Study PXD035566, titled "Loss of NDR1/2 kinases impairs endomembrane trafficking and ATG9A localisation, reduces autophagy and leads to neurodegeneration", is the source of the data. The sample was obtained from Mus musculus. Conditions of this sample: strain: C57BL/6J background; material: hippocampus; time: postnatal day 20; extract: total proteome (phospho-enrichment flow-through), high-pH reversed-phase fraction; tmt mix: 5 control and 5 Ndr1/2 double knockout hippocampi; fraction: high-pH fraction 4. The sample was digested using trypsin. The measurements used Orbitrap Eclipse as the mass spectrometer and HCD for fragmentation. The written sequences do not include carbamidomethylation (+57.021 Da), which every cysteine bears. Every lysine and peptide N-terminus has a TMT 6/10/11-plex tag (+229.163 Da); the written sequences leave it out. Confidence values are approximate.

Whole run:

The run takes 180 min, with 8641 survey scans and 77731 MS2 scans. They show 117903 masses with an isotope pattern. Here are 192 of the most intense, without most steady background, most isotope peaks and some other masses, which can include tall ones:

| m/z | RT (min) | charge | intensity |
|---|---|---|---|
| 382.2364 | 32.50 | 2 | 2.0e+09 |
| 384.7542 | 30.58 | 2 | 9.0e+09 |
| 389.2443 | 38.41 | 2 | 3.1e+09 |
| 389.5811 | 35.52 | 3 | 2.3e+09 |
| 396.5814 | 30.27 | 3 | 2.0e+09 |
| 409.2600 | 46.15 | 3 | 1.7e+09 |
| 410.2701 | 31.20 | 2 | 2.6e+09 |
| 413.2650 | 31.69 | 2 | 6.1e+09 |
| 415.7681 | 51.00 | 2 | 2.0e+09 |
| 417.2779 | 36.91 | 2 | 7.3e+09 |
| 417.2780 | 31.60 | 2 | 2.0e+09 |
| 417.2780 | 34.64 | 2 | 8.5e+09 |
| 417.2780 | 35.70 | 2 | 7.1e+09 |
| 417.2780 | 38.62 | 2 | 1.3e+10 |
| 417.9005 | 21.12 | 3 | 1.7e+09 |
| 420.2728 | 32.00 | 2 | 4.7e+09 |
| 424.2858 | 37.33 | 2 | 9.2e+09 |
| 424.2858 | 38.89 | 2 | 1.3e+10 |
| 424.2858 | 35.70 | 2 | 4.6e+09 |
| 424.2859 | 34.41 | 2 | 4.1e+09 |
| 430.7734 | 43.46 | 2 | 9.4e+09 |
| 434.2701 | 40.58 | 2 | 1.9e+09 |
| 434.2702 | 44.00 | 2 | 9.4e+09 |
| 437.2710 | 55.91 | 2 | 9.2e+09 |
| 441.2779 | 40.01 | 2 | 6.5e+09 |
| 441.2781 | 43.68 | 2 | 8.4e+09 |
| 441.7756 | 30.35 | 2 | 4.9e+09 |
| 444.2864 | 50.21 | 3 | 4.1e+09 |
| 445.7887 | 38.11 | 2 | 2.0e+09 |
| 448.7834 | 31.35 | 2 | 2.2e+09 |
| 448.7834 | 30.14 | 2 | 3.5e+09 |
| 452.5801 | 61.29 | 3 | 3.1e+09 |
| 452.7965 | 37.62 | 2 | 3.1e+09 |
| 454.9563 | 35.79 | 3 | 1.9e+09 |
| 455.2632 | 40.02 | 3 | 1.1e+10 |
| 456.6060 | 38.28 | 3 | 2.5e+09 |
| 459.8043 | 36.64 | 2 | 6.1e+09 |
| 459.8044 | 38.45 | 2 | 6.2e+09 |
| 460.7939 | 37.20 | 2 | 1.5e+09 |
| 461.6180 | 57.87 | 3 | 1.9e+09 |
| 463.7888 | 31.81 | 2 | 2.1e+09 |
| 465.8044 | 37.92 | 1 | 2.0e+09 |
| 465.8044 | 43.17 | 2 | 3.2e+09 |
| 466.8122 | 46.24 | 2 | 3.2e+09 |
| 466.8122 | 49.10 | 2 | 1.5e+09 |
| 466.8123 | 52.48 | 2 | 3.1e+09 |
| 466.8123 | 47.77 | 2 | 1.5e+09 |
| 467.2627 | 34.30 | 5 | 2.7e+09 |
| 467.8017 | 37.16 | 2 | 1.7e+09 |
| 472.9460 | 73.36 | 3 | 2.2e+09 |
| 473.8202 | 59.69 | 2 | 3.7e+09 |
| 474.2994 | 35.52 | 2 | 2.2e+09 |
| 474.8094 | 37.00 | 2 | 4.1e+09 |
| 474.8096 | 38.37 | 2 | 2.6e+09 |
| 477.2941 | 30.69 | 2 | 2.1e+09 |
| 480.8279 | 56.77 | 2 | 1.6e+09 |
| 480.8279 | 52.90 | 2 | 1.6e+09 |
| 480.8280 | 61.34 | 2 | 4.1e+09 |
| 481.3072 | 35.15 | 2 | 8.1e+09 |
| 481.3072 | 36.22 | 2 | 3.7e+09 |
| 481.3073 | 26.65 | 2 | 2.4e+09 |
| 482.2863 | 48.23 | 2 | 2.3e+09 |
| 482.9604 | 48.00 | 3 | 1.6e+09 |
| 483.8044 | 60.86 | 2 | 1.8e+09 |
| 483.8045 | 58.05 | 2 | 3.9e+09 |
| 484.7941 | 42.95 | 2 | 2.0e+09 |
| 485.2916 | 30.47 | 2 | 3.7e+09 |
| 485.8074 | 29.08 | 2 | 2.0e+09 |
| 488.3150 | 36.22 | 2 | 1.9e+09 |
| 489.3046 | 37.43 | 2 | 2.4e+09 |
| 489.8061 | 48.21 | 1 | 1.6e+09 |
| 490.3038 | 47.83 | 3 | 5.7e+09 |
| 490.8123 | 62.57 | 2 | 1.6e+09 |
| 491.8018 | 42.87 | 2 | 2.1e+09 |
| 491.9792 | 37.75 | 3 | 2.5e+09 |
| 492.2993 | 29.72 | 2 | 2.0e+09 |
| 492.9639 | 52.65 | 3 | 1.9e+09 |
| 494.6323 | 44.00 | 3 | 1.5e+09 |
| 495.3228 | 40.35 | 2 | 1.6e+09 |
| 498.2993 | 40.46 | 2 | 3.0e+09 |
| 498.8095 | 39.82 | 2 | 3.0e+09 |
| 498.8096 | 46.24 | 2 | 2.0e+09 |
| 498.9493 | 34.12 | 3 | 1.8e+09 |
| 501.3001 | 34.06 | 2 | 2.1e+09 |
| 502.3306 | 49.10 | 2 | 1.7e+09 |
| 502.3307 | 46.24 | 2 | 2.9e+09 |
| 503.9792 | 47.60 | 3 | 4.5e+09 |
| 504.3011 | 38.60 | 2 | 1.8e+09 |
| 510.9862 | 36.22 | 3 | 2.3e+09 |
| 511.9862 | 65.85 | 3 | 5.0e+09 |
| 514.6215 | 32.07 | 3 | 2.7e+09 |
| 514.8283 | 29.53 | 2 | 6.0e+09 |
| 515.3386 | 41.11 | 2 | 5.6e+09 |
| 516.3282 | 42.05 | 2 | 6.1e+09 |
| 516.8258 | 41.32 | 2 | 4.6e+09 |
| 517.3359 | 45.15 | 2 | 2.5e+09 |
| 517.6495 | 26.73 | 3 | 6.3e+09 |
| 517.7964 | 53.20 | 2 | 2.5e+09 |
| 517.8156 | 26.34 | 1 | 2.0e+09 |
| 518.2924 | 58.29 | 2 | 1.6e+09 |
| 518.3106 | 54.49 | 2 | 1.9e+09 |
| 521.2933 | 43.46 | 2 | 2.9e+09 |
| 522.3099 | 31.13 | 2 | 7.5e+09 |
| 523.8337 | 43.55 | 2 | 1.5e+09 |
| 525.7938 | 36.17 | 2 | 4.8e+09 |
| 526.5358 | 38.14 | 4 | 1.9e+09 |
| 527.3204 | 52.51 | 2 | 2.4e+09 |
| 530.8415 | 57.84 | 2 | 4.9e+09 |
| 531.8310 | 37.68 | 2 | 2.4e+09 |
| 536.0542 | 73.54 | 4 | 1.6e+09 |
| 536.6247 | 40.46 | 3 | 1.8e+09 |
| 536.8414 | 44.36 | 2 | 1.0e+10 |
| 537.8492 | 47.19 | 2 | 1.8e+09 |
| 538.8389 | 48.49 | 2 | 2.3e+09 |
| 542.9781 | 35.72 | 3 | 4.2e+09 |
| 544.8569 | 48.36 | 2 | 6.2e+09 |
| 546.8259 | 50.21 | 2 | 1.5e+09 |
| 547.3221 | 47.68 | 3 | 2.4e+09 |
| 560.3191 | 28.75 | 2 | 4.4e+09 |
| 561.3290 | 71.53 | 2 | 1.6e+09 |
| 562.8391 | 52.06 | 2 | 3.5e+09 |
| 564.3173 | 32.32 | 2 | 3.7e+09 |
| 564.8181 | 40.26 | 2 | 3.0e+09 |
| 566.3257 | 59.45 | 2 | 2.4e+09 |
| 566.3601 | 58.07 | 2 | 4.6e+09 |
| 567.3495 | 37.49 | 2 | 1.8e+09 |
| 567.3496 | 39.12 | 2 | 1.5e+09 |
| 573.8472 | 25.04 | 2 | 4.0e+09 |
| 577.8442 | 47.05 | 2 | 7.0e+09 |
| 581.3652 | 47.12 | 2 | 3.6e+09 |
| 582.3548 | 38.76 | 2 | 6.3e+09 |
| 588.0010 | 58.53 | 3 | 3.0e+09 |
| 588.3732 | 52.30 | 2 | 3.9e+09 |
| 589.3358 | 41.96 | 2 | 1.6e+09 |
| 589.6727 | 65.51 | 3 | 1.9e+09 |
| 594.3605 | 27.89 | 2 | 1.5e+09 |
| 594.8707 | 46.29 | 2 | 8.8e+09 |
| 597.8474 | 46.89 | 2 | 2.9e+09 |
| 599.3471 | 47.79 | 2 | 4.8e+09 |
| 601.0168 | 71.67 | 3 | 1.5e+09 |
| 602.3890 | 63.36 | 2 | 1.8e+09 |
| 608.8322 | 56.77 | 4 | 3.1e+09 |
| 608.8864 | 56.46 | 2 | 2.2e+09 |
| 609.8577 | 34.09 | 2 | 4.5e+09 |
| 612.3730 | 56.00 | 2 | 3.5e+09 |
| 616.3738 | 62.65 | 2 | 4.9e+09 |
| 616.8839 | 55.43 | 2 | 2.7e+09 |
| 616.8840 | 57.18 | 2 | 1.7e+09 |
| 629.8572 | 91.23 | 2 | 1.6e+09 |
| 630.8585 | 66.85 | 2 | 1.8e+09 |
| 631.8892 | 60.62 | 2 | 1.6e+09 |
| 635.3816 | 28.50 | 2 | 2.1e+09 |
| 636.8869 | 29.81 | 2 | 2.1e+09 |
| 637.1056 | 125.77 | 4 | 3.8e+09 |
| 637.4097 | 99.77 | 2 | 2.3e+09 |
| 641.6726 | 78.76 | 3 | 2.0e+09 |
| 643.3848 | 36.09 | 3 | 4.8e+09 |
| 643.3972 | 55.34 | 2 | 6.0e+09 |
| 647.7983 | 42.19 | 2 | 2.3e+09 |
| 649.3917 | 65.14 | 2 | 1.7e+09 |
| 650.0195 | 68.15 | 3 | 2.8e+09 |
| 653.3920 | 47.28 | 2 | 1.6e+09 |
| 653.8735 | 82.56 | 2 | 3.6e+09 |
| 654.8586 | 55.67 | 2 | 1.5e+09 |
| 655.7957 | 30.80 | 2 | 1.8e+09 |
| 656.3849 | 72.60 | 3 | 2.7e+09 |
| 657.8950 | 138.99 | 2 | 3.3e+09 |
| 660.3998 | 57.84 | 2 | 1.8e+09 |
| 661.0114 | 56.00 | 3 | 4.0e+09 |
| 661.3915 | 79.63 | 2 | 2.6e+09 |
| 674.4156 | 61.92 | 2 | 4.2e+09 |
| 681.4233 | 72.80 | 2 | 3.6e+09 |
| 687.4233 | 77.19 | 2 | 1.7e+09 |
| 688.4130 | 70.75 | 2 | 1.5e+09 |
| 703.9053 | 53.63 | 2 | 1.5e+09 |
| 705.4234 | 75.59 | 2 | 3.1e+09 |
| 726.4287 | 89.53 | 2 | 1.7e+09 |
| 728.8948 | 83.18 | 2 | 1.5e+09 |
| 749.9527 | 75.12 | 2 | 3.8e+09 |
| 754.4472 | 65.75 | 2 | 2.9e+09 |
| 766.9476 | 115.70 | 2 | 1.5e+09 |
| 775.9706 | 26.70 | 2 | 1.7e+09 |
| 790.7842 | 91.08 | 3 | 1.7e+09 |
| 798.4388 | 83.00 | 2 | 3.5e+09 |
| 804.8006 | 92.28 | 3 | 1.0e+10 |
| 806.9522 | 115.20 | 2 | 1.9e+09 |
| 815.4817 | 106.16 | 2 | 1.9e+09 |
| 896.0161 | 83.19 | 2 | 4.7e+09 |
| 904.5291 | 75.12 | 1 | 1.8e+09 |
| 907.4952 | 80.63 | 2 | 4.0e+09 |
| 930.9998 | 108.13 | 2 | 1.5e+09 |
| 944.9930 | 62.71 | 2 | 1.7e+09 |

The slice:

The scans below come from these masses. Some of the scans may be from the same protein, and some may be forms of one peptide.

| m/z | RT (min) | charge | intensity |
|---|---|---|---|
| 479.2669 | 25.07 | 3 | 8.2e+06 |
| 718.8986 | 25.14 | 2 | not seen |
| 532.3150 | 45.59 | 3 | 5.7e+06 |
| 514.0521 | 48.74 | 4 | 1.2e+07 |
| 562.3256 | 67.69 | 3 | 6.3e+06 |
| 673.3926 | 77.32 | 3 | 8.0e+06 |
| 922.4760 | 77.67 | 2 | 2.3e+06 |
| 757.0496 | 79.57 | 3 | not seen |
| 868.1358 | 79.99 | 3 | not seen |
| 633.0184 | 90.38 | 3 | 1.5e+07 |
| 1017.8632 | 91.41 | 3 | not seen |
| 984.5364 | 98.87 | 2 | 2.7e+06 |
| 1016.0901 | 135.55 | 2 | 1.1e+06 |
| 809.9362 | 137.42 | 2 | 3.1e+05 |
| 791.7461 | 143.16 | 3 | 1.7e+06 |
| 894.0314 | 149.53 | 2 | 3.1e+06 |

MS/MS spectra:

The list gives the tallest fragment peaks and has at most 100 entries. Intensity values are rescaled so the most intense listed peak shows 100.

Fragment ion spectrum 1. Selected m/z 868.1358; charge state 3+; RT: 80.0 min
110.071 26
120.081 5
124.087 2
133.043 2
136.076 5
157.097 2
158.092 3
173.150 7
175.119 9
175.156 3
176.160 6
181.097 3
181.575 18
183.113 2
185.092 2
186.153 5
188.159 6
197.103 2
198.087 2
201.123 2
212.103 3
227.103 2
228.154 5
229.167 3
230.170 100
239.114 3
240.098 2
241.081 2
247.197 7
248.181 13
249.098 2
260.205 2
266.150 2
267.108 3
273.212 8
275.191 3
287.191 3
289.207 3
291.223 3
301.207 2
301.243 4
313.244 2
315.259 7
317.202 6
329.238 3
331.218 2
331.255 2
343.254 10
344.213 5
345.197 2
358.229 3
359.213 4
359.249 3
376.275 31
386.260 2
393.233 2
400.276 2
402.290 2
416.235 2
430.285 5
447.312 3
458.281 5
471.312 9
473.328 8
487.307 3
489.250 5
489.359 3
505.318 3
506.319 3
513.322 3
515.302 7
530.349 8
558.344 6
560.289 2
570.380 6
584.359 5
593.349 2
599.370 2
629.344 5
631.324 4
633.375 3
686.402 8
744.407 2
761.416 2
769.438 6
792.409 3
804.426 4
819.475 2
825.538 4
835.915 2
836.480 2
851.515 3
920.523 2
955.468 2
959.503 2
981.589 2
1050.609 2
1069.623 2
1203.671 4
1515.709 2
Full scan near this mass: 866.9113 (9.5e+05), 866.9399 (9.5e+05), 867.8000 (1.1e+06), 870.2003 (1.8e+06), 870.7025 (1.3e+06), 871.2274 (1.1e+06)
Proposed sequence: SLQQM[Oxidation]VLSHEPSVTSVQEK with an M+1 precursor, 90% or SLQQMVLSH[Oxidation]EPSVTSVQEK with an M+1 precursor, 5%
Localization is not certain.
From: Nesprin-1 (Syne1, Q6ZWR6)
Assigned peaks, taking the likeliest candidate: 230.170 intact tag; 376.275 y(1); 110.071 imm H; 686.402 b(4); 530.349 a(3); 558.344 b(3); 317.202 b(1); 769.438 b(5)-CH4SO; 430.285 b(2); 1203.671 y(9); 633.375 y(3); 487.307 y(2)-H2O; 506.319 y(2) M+1; 505.318 y(2); 289.207 a(1); 359.249 y(1)-NH3; 981.589 b(7)-CH4SO; 819.475 y(5); 920.523 y(6); 402.290 a(2)

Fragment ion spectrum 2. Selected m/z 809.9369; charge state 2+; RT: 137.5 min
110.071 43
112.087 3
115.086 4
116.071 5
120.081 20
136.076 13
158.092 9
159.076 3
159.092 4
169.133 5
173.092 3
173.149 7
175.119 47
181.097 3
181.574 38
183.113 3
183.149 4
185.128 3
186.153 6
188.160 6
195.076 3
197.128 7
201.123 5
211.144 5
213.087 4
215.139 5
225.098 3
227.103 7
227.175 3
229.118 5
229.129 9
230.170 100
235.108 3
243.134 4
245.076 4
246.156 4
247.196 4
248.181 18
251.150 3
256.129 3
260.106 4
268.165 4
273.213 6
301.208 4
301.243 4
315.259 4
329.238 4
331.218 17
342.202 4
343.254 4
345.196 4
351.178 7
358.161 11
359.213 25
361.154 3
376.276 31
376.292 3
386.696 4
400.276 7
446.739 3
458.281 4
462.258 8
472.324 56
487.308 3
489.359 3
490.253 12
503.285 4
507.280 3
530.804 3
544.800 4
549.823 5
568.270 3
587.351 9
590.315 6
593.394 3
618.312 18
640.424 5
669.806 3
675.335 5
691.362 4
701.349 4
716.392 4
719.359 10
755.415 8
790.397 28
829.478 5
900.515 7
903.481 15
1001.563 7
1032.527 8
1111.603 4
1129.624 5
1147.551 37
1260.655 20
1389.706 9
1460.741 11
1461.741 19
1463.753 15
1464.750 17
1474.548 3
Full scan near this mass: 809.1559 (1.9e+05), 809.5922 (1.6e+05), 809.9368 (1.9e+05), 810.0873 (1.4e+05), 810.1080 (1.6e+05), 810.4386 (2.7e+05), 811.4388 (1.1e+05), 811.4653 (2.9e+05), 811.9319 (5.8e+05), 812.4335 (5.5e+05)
Proposed sequence: EMQTALEDLLAR, 99%
From: Nesprin-1 (Syne1, Q6ZWR6)
Assigned peaks: 230.170 intact tag; 472.324 y(4); 175.119 y(1); 1147.551 b(8); 790.397 b(5); 359.213 b(1); 618.312 b(3); 331.218 a(1); 903.481 b(6); 490.253 b(2); 358.161 internal-LED; 719.359 b(4); 587.351 y(5); 229.129 y(2)-NH3; 158.092 y(1)-NH3; 462.258 a(2); 1032.527 b(7); 1001.563 y(9); 900.515 y(8); 590.315 a(3); 829.478 y(7); 1129.624 y(10); 716.392 y(6); 246.156 y(2); 701.349 b(4)-H2O; 342.202 internal-DLL; 1111.603 y(10)-H2O; 691.362 a(4); 361.154 internal-MQT; 112.087 imm R-NH3

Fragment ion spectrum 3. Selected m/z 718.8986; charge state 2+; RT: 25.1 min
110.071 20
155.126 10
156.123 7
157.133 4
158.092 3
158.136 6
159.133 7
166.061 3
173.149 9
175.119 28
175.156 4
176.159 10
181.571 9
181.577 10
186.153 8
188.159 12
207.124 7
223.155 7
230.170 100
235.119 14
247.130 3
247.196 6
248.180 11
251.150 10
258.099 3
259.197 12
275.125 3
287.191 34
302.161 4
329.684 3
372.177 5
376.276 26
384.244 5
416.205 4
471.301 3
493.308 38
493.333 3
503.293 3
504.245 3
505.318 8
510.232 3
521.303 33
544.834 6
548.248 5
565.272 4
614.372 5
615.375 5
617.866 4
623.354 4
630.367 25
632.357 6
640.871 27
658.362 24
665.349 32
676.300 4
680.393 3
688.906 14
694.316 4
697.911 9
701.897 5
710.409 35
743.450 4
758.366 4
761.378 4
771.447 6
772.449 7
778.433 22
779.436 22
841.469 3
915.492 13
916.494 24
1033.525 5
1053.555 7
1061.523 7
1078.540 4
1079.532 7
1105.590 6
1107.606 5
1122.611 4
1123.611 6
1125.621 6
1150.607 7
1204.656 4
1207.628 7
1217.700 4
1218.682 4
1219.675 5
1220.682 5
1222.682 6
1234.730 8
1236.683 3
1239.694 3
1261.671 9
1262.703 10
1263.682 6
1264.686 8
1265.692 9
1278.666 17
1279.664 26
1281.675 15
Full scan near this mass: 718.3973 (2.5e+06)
Proposed sequence: GPHHLCEK with an M+1 precursor, 99%
From: Nesprin-1 (Syne1, Q6ZWR6)
Assigned peaks: 230.170 intact tag; 493.308 a(3); 287.191 b(1); 521.303 b(3); 665.349 y(3); 376.276 y(1); 630.367 a(4); 916.494 y(5) M+1; 658.362 b(4); 779.436 y(4) M+1; 778.433 y(4); 110.071 imm H; 915.492 y(5); 259.197 a(1); 505.318 y(2); 772.449 b(5) M+1; 771.447 b(5); 384.244 b(2); 372.177 internal-PHH; 743.450 a(5); 503.293 b(3)-H2O; 329.684 b(4) 2+

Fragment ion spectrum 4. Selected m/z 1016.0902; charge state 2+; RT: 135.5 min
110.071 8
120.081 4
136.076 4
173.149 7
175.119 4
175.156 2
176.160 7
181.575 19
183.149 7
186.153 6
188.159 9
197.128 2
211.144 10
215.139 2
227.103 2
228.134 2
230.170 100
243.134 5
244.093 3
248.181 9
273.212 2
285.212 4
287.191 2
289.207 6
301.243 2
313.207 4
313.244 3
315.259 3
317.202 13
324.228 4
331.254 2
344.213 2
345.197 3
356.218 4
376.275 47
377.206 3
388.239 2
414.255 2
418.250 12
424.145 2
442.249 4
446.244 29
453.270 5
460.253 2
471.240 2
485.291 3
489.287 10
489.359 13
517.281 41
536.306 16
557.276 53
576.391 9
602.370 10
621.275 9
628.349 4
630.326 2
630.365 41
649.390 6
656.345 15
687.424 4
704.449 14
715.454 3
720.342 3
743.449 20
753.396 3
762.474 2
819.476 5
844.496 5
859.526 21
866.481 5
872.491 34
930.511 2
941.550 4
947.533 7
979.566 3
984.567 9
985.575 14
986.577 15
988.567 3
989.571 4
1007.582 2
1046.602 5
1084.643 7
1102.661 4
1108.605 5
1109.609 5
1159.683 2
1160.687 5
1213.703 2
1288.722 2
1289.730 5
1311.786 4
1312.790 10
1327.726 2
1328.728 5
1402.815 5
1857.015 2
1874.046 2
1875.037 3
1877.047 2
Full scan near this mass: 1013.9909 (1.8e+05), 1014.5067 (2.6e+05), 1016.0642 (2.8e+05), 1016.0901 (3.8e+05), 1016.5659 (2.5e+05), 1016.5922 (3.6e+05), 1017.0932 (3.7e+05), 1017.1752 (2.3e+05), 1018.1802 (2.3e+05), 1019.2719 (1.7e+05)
Proposed sequence: SEALLELVQDQSLK, 99%
From: Nesprin-1 (Syne1, Q6ZWR6)
Assigned peaks: 230.170 intact tag; 376.275 y(1); 517.281 b(3); 630.365 b(4); 872.491 b(6); 446.244 b(2); 743.449 b(5); 986.577 b(7) M+1; 704.449 y(4); 985.575 b(7); 489.359 y(2); 317.202 b(1); 418.250 a(2); 489.287 a(3); 602.370 a(4); 576.391 y(3); 947.533 y(6); 1084.643 b(8); 289.207 a(1); 819.476 y(5); 1046.602 y(7); 844.496 a(6); 687.424 y(4)-NH3; 356.218 internal-LLE; 715.454 a(5); 930.511 y(6)-NH3; 1159.683 y(8); 1288.722 y(9); 1327.726 b(10); 1007.582 p-NH3 2+

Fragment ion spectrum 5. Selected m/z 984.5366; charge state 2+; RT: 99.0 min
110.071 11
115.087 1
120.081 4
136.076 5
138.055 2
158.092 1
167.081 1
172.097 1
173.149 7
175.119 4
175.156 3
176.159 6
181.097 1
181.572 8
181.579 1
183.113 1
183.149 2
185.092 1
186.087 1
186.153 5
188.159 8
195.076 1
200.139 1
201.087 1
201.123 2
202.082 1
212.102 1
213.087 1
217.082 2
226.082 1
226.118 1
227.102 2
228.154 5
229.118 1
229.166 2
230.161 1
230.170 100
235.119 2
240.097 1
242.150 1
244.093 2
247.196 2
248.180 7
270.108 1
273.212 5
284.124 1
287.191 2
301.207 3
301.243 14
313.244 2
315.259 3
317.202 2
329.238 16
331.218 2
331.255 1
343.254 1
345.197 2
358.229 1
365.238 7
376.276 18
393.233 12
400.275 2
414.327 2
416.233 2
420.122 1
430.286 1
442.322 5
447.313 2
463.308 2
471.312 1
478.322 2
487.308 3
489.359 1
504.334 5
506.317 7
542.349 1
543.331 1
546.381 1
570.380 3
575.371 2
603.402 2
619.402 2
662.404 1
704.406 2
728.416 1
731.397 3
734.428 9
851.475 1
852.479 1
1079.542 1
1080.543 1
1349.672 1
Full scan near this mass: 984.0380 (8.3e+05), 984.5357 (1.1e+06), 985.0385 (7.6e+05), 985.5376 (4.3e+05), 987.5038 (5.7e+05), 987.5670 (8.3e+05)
Proposed sequence: YLIDISSENEAQK, 99%
From: Nesprin-1 (Syne1, Q6ZWR6)
Assigned peaks: 230.170 intact tag; 376.276 y(1); 393.233 b(1); 734.428 b(4); 365.238 a(1); 506.317 b(2); 504.334 y(2); 136.076 imm Y; 487.308 y(2)-NH3; 575.371 y(3); 619.402 b(3); 478.322 a(2); 1349.672 y(10)

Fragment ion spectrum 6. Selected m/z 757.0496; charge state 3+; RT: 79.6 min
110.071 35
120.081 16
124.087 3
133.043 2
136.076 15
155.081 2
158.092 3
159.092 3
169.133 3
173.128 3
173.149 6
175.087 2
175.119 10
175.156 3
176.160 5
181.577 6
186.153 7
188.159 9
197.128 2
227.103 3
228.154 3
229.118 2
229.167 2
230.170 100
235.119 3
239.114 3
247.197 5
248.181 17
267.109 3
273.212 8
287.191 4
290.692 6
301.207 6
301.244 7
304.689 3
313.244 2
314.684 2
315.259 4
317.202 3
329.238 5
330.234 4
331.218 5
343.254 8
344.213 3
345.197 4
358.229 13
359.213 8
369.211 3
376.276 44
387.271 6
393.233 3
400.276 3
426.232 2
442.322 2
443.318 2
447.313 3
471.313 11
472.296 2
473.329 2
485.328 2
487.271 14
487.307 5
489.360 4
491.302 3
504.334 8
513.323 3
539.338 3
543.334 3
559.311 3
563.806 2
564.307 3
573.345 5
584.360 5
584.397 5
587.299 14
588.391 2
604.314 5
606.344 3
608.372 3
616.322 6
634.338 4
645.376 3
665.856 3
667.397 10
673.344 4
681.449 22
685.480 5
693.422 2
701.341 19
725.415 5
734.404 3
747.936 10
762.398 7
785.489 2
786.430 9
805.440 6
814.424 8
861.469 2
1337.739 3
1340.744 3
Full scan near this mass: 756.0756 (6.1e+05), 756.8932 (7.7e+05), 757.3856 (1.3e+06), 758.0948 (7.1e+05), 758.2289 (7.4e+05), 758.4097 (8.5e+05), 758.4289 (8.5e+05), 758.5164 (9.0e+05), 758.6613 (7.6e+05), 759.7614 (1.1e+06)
Proposed sequence: QIHENQGQCCGLIDLVR, 99%
From: Nesprin-1 (Syne1, Q6ZWR6)
Assigned peaks: 230.170 intact tag; 110.071 imm H; 358.229 b(1); 471.313 b(2); 175.119 y(1); 387.271 y(3); 330.234 a(1); 608.372 b(3); 158.092 y(1)-NH3; 369.211 b(4) 2+; 304.689 b(3) 2+; 443.318 a(2); 426.232 b(5) 2+; 133.043 imm C(cam); 785.489 y(7)

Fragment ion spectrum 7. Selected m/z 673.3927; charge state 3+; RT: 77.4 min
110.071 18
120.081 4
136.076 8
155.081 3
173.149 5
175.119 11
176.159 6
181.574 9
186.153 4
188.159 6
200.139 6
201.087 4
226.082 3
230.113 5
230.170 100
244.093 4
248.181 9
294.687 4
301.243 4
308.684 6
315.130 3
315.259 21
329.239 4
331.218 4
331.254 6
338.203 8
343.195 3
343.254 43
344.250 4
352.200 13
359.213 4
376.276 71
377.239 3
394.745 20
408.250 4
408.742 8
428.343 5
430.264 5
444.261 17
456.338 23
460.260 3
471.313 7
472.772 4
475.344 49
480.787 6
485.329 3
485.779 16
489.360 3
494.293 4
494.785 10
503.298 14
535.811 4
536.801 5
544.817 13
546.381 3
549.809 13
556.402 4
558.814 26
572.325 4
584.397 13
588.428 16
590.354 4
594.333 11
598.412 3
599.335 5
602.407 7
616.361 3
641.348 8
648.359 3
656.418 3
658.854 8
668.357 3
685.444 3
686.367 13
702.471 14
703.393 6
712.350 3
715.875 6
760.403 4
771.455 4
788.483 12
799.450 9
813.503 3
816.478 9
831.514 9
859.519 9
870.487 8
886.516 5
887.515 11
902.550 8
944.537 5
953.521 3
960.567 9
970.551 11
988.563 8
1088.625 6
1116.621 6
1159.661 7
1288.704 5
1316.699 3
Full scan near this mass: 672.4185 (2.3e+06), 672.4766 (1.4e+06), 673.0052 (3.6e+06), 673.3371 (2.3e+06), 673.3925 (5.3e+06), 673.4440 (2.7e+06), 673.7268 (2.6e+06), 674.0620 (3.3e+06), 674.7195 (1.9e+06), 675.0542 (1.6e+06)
Proposed sequence: RTESIATQAENLVK, 99%
From: Nesprin-1 (Syne1, Q6ZWR6)
Assigned peaks: 230.170 intact tag; 376.276 y(1); 475.344 y(2); 558.814 b(8) 2+; 444.261 b(6) 2+; 485.779 b(7)-H2O 2+; 588.428 y(3); 702.471 y(4); 352.200 b(4) 2+; 549.809 b(8)-H2O 2+; 686.367 b(4)-NH3; 788.483 a(5); 594.333 b(9) 2+; 887.515 b(6); 970.551 b(7)-H2O; 494.785 b(7) 2+; 799.450 b(5)-NH3; 859.519 a(6); 816.478 b(5); 960.567 a(7); 831.514 y(5); 988.563 b(7); 870.487 b(6)-NH3; 902.550 y(6); 658.854 b(10) 2+; 408.742 b(5) 2+; 1116.621 b(8); 1088.625 a(8); 308.684 b(3) 2+; 703.393 b(4); 715.875 b(11) 2+; 230.113 internal-TQ; 599.335 b(3)-NH3; 1288.704 a(10); 244.093 internal-EN; 201.087 internal-AE; 813.503 y(5)-H2O; 1316.699 b(10); 315.130 internal-AEN; 616.361 b(3); 226.082 internal-EN-H2O; 685.444 y(4)-NH3; 343.195 b(4)-H2O 2+

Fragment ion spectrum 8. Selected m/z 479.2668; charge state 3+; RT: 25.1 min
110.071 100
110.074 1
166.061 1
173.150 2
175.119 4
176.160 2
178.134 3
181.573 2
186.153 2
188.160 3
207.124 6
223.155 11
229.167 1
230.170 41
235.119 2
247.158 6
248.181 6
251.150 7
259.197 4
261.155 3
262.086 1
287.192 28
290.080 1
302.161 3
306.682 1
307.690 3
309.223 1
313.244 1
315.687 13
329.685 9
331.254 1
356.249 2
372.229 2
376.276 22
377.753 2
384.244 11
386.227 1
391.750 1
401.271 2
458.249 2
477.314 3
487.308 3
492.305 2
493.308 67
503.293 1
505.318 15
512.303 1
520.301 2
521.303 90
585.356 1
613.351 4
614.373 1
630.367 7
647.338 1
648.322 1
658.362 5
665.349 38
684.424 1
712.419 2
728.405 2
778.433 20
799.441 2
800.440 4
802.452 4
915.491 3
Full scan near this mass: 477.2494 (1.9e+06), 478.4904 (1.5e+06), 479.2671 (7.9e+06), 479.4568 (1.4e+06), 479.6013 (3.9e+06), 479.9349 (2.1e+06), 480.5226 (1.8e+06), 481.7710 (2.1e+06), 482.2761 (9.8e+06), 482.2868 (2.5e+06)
Proposed sequence: GPHHLCEK, 99%
From: Nesprin-1 (Syne1, Q6ZWR6)
Assigned peaks: 110.071 imm H; 521.303 b(3); 493.308 a(3); 230.170 intact tag; 665.349 y(3); 287.192 b(1); 376.276 y(1); 778.433 y(4); 505.318 y(2); 223.155 internal-HL-CO; 384.244 b(2); 329.685 b(4) 2+; 251.150 internal-HL; 630.367 a(4); 207.124 internal-PH-CO; 658.362 b(4); 259.197 a(1); 915.491 y(5); 487.308 y(2)-H2O; 261.155 b(3) 2+; 235.119 internal-PH; 458.249 y(5) 2+; 356.249 a(2); 648.322 y(3)-NH3; 647.338 y(3)-H2O; 386.227 b(5) 2+; 262.086 internal-CE-CO; 290.080 internal-CE; 503.293 b(3)-H2O

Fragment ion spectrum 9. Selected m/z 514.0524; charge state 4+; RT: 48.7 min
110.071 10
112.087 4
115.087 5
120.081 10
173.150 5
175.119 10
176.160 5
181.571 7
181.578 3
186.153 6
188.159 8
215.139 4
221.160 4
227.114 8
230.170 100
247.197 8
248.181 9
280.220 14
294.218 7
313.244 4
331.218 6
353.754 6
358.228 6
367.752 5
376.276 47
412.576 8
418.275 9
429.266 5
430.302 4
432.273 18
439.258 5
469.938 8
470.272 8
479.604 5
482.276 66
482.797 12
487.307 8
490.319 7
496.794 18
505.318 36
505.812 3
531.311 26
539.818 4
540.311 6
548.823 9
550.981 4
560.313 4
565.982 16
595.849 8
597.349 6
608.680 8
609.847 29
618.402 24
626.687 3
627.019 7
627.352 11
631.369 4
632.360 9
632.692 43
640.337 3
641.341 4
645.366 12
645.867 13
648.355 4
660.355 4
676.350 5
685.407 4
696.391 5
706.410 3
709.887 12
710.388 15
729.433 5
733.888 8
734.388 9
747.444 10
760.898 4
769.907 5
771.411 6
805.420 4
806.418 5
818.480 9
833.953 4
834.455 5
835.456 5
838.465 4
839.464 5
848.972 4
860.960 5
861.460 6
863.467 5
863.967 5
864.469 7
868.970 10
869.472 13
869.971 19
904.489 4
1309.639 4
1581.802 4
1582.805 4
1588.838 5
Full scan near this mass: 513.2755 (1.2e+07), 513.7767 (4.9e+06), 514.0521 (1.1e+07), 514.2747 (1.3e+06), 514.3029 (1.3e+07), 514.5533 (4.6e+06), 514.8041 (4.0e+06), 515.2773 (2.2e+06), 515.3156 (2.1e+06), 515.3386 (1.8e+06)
Proposed sequence: KFEESRAELEK, 99%
From: Nesprin-1 (Syne1, Q6ZWR6)
Assigned peaks: 230.170 intact tag; 376.276 y(1); 505.318 y(2); 609.847 b(6)-NH3 2+; 531.311 y(7) 2+; 618.402 y(3); 496.794 b(4) 2+; 432.273 b(3) 2+; 710.388 b(8)-NH3 2+ M+1; 645.867 b(7)-NH3 2+ M+1; 645.366 b(7)-NH3 2+; 709.887 b(8)-NH3 2+; 747.444 y(4); 120.081 imm F; 734.388 y(10) 2+ M+1; 818.480 y(5); 412.576 b(6) 3+; 487.307 y(2)-H2O; 470.272 internal-RAEL; 733.888 y(10) 2+; 294.218 b(1) 2+; 540.311 b(5) 2+; 839.464 b(10) 2+; 729.433 y(4)-H2O; 367.752 b(2) 2+; 660.355 y(9) 2+; 112.087 imm R-NH3

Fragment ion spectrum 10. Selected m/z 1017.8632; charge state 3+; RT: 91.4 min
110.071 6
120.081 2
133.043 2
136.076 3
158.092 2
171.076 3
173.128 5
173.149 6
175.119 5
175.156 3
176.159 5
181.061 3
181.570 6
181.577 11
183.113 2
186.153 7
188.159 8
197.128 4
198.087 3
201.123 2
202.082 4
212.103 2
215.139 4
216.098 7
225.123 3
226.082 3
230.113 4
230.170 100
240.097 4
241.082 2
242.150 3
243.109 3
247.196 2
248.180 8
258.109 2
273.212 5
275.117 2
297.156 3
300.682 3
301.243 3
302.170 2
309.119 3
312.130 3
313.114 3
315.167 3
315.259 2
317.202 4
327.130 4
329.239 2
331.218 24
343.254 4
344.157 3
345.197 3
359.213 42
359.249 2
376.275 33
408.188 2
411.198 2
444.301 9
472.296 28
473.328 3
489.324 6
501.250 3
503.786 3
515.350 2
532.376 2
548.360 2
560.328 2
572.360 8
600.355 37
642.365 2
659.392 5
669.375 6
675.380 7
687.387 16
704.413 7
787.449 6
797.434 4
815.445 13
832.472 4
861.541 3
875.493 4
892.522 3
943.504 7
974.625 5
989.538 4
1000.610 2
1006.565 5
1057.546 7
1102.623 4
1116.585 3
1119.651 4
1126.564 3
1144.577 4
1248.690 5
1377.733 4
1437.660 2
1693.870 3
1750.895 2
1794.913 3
Proposed sequence: ELQSQQNSITSTQEELNSLCRK, 99%
From: Nesprin-1 (Syne1, Q6ZWR6)
Assigned peaks: 230.170 intact tag; 359.213 b(1); 600.355 b(3); 376.275 y(1); 472.296 b(2); 331.218 a(1); 687.387 b(4); 815.445 b(5); 444.301 a(2); 572.360 a(3); 1057.546 b(7); 943.504 b(6); 675.380 y(3)-NH3; 216.098 internal-QS; 787.449 a(5); 669.375 b(4)-H2O; 659.392 a(4); 173.128 internal-SI-CO; 1248.690 y(8); 1006.565 y(6); 989.538 y(6)-NH3; 1119.651 y(7); 797.434 b(5)-H2O; 197.128 internal-IT-H2O; 1377.733 y(9); 230.113 internal-TQ; 1144.577 b(8); 875.493 y(5)-NH3; 202.082 internal-NS; 240.097 internal-QE-H2O; 1102.623 y(7)-NH3; 215.139 internal-IT; 243.109 internal-QN; 198.087 internal-QS-H2O; 344.157 internal-QSQ; 242.150 internal-LQ; 1693.870 y(12); 297.156 internal-NSI-H2O; 1126.564 b(8)-H2O; 315.167 internal-NSI; 892.522 y(5); 1794.913 y(13); 503.786 y(6) 2+; 1116.585 a(8); 201.123 internal-SI; 258.109 internal-QE; 532.376 y(2); 133.043 imm C(cam); 302.170 internal-SIT; 359.249 y(1)-NH3; 183.113 internal-SI-H2O; 560.328 y(7) 2+; 515.350 y(2)-NH3; 212.103 internal-TQ-H2O

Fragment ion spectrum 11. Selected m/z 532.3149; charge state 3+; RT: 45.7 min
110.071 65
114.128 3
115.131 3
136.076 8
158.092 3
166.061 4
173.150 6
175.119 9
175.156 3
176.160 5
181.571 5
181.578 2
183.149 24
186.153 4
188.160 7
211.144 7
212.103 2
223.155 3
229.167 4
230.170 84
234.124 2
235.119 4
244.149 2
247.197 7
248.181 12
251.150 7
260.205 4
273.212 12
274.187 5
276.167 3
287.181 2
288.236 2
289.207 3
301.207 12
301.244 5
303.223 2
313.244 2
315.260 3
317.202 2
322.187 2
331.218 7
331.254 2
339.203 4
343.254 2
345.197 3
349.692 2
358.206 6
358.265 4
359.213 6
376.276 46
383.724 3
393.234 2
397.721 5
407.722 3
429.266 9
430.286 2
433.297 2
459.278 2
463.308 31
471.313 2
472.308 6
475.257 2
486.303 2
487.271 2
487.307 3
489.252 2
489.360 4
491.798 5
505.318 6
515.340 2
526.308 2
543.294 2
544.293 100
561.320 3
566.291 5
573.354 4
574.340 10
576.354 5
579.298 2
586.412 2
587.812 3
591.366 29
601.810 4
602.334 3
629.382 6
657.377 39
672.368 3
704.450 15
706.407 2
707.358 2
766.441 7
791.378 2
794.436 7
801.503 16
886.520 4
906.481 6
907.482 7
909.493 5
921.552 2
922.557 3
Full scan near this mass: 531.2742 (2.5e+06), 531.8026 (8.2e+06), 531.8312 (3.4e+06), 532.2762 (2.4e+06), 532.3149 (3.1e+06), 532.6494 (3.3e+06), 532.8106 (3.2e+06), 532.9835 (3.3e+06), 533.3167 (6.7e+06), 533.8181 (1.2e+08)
Proposed sequence: AQDLHPLQSK, 99%
From: Nesprin-1 (Syne1, Q6ZWR6)
Assigned peaks: 544.293 b(3); 230.170 intact tag; 110.071 imm H; 376.276 y(1); 657.377 b(4); 463.308 y(2); 591.366 y(3); 183.149 internal-PL-CO; 801.503 y(5); 704.450 y(4); 273.212 a(1); 301.207 b(1); 574.340 y(3)-NH3; 429.266 b(2); 211.144 internal-PL; 251.150 internal-LH; 766.441 a(5); 794.436 b(5); 629.382 a(4); 397.721 b(5) 2+; 358.265 y(1)-H2O; 235.119 internal-HP; 573.354 y(3)-H2O; 339.203 internal-PLQ; 223.155 y(2)-H2O 2+; 287.181 y(3)-H2O 2+; 526.308 p-H2O 3+

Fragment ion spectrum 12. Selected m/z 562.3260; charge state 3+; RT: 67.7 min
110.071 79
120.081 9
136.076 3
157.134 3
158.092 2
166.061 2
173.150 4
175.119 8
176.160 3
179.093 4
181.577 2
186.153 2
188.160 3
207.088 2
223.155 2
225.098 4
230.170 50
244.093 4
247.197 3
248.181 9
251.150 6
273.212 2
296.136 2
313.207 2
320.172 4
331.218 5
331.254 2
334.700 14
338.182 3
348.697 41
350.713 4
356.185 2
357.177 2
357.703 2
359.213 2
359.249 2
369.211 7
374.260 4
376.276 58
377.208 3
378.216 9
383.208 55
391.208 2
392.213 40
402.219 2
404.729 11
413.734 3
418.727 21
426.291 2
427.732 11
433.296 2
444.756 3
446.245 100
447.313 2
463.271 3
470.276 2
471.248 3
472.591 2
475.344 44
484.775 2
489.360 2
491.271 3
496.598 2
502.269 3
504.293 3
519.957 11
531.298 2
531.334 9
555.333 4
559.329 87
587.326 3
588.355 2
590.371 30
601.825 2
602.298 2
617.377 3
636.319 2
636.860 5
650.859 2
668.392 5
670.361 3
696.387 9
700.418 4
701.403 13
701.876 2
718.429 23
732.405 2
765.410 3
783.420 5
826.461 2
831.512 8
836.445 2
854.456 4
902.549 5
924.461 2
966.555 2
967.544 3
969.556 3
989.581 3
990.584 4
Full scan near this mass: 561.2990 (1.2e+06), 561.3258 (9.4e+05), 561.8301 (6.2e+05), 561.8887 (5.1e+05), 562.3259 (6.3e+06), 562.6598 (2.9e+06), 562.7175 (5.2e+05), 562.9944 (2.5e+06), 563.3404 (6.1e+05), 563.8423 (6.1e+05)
Proposed sequence: TDLHSAIQDVK, 99%
From: Nesprin-1 (Syne1, Q6ZWR6)
Assigned peaks: 446.245 b(2); 559.329 b(3); 110.071 imm H; 376.276 y(1); 383.208 b(5)-H2O 2+; 230.170 intact tag; 475.344 y(2); 348.697 b(4) 2+; 392.213 b(5) 2+; 590.371 y(3); 718.429 y(4); 418.727 b(6)-H2O 2+; 701.403 y(4)-NH3; 427.732 b(6) 2+; 696.387 b(4); 531.334 a(3); 831.512 y(5); 251.150 internal-LH; 331.218 b(1); 668.392 a(4); 902.549 y(6); 783.420 b(5); 700.418 y(4)-H2O; 320.172 internal-LHS-H2O; 225.098 internal-HS; 854.456 b(6); 350.713 y(4)-H2O 2+; 244.093 internal-QD; 990.584 y(7) M+1; 989.581 y(7); 338.182 internal-LHS; 765.410 b(5)-H2O; 967.544 b(7); 223.155 internal-LH-CO; 207.088 internal-HS-H2O; 836.445 b(6)-H2O; 357.177 internal-IQD; 296.136 internal-HSA; 359.249 y(1)-NH3; 826.461 a(6)

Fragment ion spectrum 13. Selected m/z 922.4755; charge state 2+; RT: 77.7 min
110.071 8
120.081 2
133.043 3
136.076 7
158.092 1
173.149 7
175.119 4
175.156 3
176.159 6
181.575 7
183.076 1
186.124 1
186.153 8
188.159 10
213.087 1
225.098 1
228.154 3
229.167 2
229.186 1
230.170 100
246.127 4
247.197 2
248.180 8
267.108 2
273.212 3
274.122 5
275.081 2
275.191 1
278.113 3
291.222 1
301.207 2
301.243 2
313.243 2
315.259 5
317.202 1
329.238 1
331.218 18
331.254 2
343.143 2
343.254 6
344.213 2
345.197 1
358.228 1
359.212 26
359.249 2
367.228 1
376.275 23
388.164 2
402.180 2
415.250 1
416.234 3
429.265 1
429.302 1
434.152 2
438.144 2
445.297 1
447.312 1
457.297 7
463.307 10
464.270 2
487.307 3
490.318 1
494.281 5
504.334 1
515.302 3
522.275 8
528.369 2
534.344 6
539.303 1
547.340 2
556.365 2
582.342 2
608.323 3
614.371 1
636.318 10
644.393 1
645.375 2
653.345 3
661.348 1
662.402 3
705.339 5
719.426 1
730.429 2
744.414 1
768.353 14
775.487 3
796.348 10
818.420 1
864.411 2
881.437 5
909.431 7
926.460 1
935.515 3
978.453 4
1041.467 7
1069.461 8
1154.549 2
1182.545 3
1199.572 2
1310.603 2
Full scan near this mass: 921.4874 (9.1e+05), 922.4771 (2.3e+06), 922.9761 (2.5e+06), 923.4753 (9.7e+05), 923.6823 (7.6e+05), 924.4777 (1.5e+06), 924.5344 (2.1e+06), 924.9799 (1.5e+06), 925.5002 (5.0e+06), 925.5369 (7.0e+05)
Proposed sequence: EYNCLCLQASK, 99%
From: Nesprin-1 (Syne1, Q6ZWR6)
Assigned peaks: 230.170 intact tag; 359.212 b(1); 376.275 y(1); 331.218 a(1); 768.353 a(4); 796.348 b(4); 636.318 b(3); 463.307 y(2); 1069.461 b(6); 522.275 b(2); 1041.467 a(6); 136.076 imm Y; 909.431 b(5); 534.344 y(3); 881.437 a(5); 494.281 a(2); 133.043 imm C(cam); 662.402 y(4); 608.323 a(3); 935.515 y(6); 775.487 y(5); 1182.545 b(7); 1310.603 b(8); 645.375 y(4)-NH3; 434.152 internal-CLC; 438.144 internal-YNC; 388.164 internal-NCL; 402.180 internal-CLQ; 359.249 y(1)-NH3; 1154.549 a(7); 445.297 y(2)-H2O; 644.393 y(4)-H2O

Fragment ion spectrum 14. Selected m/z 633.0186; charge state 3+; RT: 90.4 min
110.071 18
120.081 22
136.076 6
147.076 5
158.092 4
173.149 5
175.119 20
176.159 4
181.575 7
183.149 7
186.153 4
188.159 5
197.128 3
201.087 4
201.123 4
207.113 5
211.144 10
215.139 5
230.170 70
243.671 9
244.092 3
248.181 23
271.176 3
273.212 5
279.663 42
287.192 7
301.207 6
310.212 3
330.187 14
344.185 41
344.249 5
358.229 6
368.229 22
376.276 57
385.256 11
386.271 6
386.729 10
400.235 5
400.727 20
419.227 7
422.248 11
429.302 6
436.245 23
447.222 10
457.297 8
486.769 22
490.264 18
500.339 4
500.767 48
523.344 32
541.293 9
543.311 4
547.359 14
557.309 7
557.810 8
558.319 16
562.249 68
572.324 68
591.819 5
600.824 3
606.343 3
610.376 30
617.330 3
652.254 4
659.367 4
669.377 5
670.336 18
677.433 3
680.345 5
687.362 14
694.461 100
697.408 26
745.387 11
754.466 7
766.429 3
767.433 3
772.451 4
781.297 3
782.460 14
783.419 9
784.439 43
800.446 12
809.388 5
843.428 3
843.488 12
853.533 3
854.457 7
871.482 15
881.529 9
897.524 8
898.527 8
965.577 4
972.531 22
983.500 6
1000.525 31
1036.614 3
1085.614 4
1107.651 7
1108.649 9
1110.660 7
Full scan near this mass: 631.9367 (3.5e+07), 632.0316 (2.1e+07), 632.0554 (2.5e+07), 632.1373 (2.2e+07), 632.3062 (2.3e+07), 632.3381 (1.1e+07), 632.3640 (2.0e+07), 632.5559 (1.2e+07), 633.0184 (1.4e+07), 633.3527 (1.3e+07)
Proposed sequence: RGDELAELSSSFK, 99%
From: Nesprin-1 (Syne1, Q6ZWR6)
Assigned peaks: 230.170 intact tag; 376.276 y(1); 500.767 b(7) 2+; 784.439 y(5); 279.663 b(3) 2+; 344.185 b(4) 2+; 523.344 y(2); 1000.525 b(7); 610.376 y(3); 697.408 y(4); 436.245 b(6) 2+; 120.081 imm F; 972.531 a(7); 400.727 b(5) 2+; 670.336 b(4)-NH3; 558.319 b(3); 871.482 b(6); 687.362 b(4); 843.488 a(6); 800.446 b(5); 783.419 b(5)-NH3; 541.293 b(3)-NH3; 557.810 b(8) 2+ M+1; 898.527 y(6) M+1; 897.524 y(6); 557.309 b(8) 2+; 854.457 b(6)-NH3; 983.500 b(7)-NH3; 386.271 b(1); 591.819 b(9)-H2O 2+; 659.367 a(4); 772.451 a(5); 600.824 b(9) 2+; 767.433 y(5)-H2O M+1; 766.429 y(5)-H2O
Probably mixed in: AGVDPLVPLR (2+, m/z 633.39): 175.119 y(1); 358.229 b(2); 385.256 y(3); 457.297 b(3); 572.324 b(4); 669.377 b(5); 694.461 y(6); 782.460 b(6); 881.529 b(7); 965.577 y(9)

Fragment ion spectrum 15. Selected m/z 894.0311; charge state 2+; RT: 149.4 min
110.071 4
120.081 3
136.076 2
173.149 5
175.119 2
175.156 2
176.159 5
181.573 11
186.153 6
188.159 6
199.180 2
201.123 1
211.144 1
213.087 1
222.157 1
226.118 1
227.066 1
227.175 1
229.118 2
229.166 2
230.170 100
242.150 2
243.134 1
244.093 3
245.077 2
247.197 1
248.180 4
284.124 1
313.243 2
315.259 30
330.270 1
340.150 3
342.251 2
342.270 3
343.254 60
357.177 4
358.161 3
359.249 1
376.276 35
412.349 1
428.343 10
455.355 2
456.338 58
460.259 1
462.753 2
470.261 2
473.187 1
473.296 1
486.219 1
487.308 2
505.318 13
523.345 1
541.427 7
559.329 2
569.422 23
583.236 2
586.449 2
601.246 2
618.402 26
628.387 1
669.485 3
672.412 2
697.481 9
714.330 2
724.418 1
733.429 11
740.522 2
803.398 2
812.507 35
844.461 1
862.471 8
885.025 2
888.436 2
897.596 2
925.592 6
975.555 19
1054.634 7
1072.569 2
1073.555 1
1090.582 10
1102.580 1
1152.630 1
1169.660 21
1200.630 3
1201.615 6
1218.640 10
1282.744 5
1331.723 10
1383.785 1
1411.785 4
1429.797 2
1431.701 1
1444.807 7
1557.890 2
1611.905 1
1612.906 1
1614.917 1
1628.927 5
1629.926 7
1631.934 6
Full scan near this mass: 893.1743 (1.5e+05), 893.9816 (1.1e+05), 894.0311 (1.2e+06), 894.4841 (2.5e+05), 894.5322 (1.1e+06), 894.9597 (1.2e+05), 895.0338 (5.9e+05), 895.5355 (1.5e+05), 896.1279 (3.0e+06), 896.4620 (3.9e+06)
Proposed sequence: LLIQDLEDLEK, 99%
From: Nesprin-1 (Syne1, Q6ZWR6)
Assigned peaks: 230.170 intact tag; 343.254 b(1); 456.338 b(2); 376.276 y(1); 812.507 b(5); 315.259 a(1); 618.402 y(3); 569.422 b(3); 1169.660 b(8); 975.555 y(6); 505.318 y(2); 733.429 y(4); 428.343 a(2); 1218.640 y(8); 1331.723 y(9); 1090.582 y(7); 697.481 b(4); 862.471 y(5); 1444.807 y(10); 1054.634 b(7); 541.427 a(3); 1201.615 y(8)-NH3; 925.592 b(6); 1282.744 b(9); 1411.785 b(10); 357.177 internal-IQD; 1200.630 y(8)-H2O; 244.093 internal-QD; 340.150 internal-DLE-H2O; 358.161 internal-DLE; 669.485 a(4); 199.180 internal-LI-CO; 885.025 p-H2O 2+; 487.308 y(2)-H2O; 897.596 a(6); 229.118 internal-DL; 470.261 internal-LIQD; 242.150 internal-IQ; 245.077 internal-ED; 1072.569 y(7)-H2O; 844.461 y(5)-H2O; 227.175 internal-LI; 473.187 internal-DLED; 1073.555 y(7)-NH3; 1152.630 b(8)-NH3; 201.123 internal-DL-CO; 486.219 internal-QDLE; 1383.785 a(10); 359.249 y(1)-NH3; 243.134 internal-LE; 227.066 internal-ED-H2O

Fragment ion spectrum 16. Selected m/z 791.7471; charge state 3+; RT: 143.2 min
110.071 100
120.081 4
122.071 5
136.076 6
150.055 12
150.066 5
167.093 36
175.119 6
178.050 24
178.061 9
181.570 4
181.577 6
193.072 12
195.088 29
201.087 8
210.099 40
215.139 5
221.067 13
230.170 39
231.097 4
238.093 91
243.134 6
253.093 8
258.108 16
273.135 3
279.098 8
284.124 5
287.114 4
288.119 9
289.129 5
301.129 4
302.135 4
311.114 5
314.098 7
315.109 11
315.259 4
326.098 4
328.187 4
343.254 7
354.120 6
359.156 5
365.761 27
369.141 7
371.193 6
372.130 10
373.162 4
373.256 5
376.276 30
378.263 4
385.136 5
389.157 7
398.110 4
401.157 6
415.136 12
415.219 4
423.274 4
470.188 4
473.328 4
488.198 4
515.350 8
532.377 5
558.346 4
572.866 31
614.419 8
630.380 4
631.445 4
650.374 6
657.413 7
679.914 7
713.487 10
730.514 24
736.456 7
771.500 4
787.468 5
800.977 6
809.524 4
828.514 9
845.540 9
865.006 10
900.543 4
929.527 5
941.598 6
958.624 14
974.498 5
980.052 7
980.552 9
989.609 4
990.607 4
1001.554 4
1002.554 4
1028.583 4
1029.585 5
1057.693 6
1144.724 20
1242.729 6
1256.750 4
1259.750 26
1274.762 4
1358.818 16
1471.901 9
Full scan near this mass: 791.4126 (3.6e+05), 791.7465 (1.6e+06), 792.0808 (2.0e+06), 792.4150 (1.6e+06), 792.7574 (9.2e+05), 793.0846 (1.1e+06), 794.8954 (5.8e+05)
Proposed sequence: none found

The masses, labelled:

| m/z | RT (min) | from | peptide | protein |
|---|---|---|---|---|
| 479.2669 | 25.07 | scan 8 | GPHHLCEK | Syne1 |
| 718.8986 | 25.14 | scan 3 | GPHHLCEK with an M+1 precursor | Syne1 |
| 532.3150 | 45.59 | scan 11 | AQDLHPLQSK | Syne1 |
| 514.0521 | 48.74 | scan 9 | KFEESRAELEK | Syne1 |
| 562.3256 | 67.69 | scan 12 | TDLHSAIQDVK | Syne1 |
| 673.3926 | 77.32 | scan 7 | RTESIATQAENLVK | Syne1 |
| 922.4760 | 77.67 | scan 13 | EYNCLCLQASK | Syne1 |
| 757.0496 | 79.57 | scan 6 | QIHENQGQCCGLIDLVR | Syne1 |
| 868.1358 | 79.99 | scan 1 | SLQQM[Oxidation]VLSHEPSVTSVQEK with an M+1 precursor (site uncertain) | Syne1 |
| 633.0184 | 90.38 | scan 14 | RGDELAELSSSFK | Syne1 |
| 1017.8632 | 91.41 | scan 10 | ELQSQQNSITSTQEELNSLCRK | Syne1 |
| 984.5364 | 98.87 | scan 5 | YLIDISSENEAQK | Syne1 |
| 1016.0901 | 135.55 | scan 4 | SEALLELVQDQSLK | Syne1 |
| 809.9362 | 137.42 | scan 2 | EMQTALEDLLAR | Syne1 |
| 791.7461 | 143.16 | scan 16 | unknown | - |
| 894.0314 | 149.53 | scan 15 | LLIQDLEDLEK | Syne1 |

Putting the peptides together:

- Scans 1, 2, 3, 4, 5, 6, 7, 8, 9, 10, 11, 12, 13, 14 and 15: 14 peptides of Nesprin-1 (Syne1, Q6ZWR6). These scans cover residues 744-754, 931-941, 1069-1076, 1190-1215, 1386-1399, 1643-1654, 1834-1843, 1905-1915, 2071-2087, 2346-2367, 3044-3054 and 3859-3891 of its 8799 residues.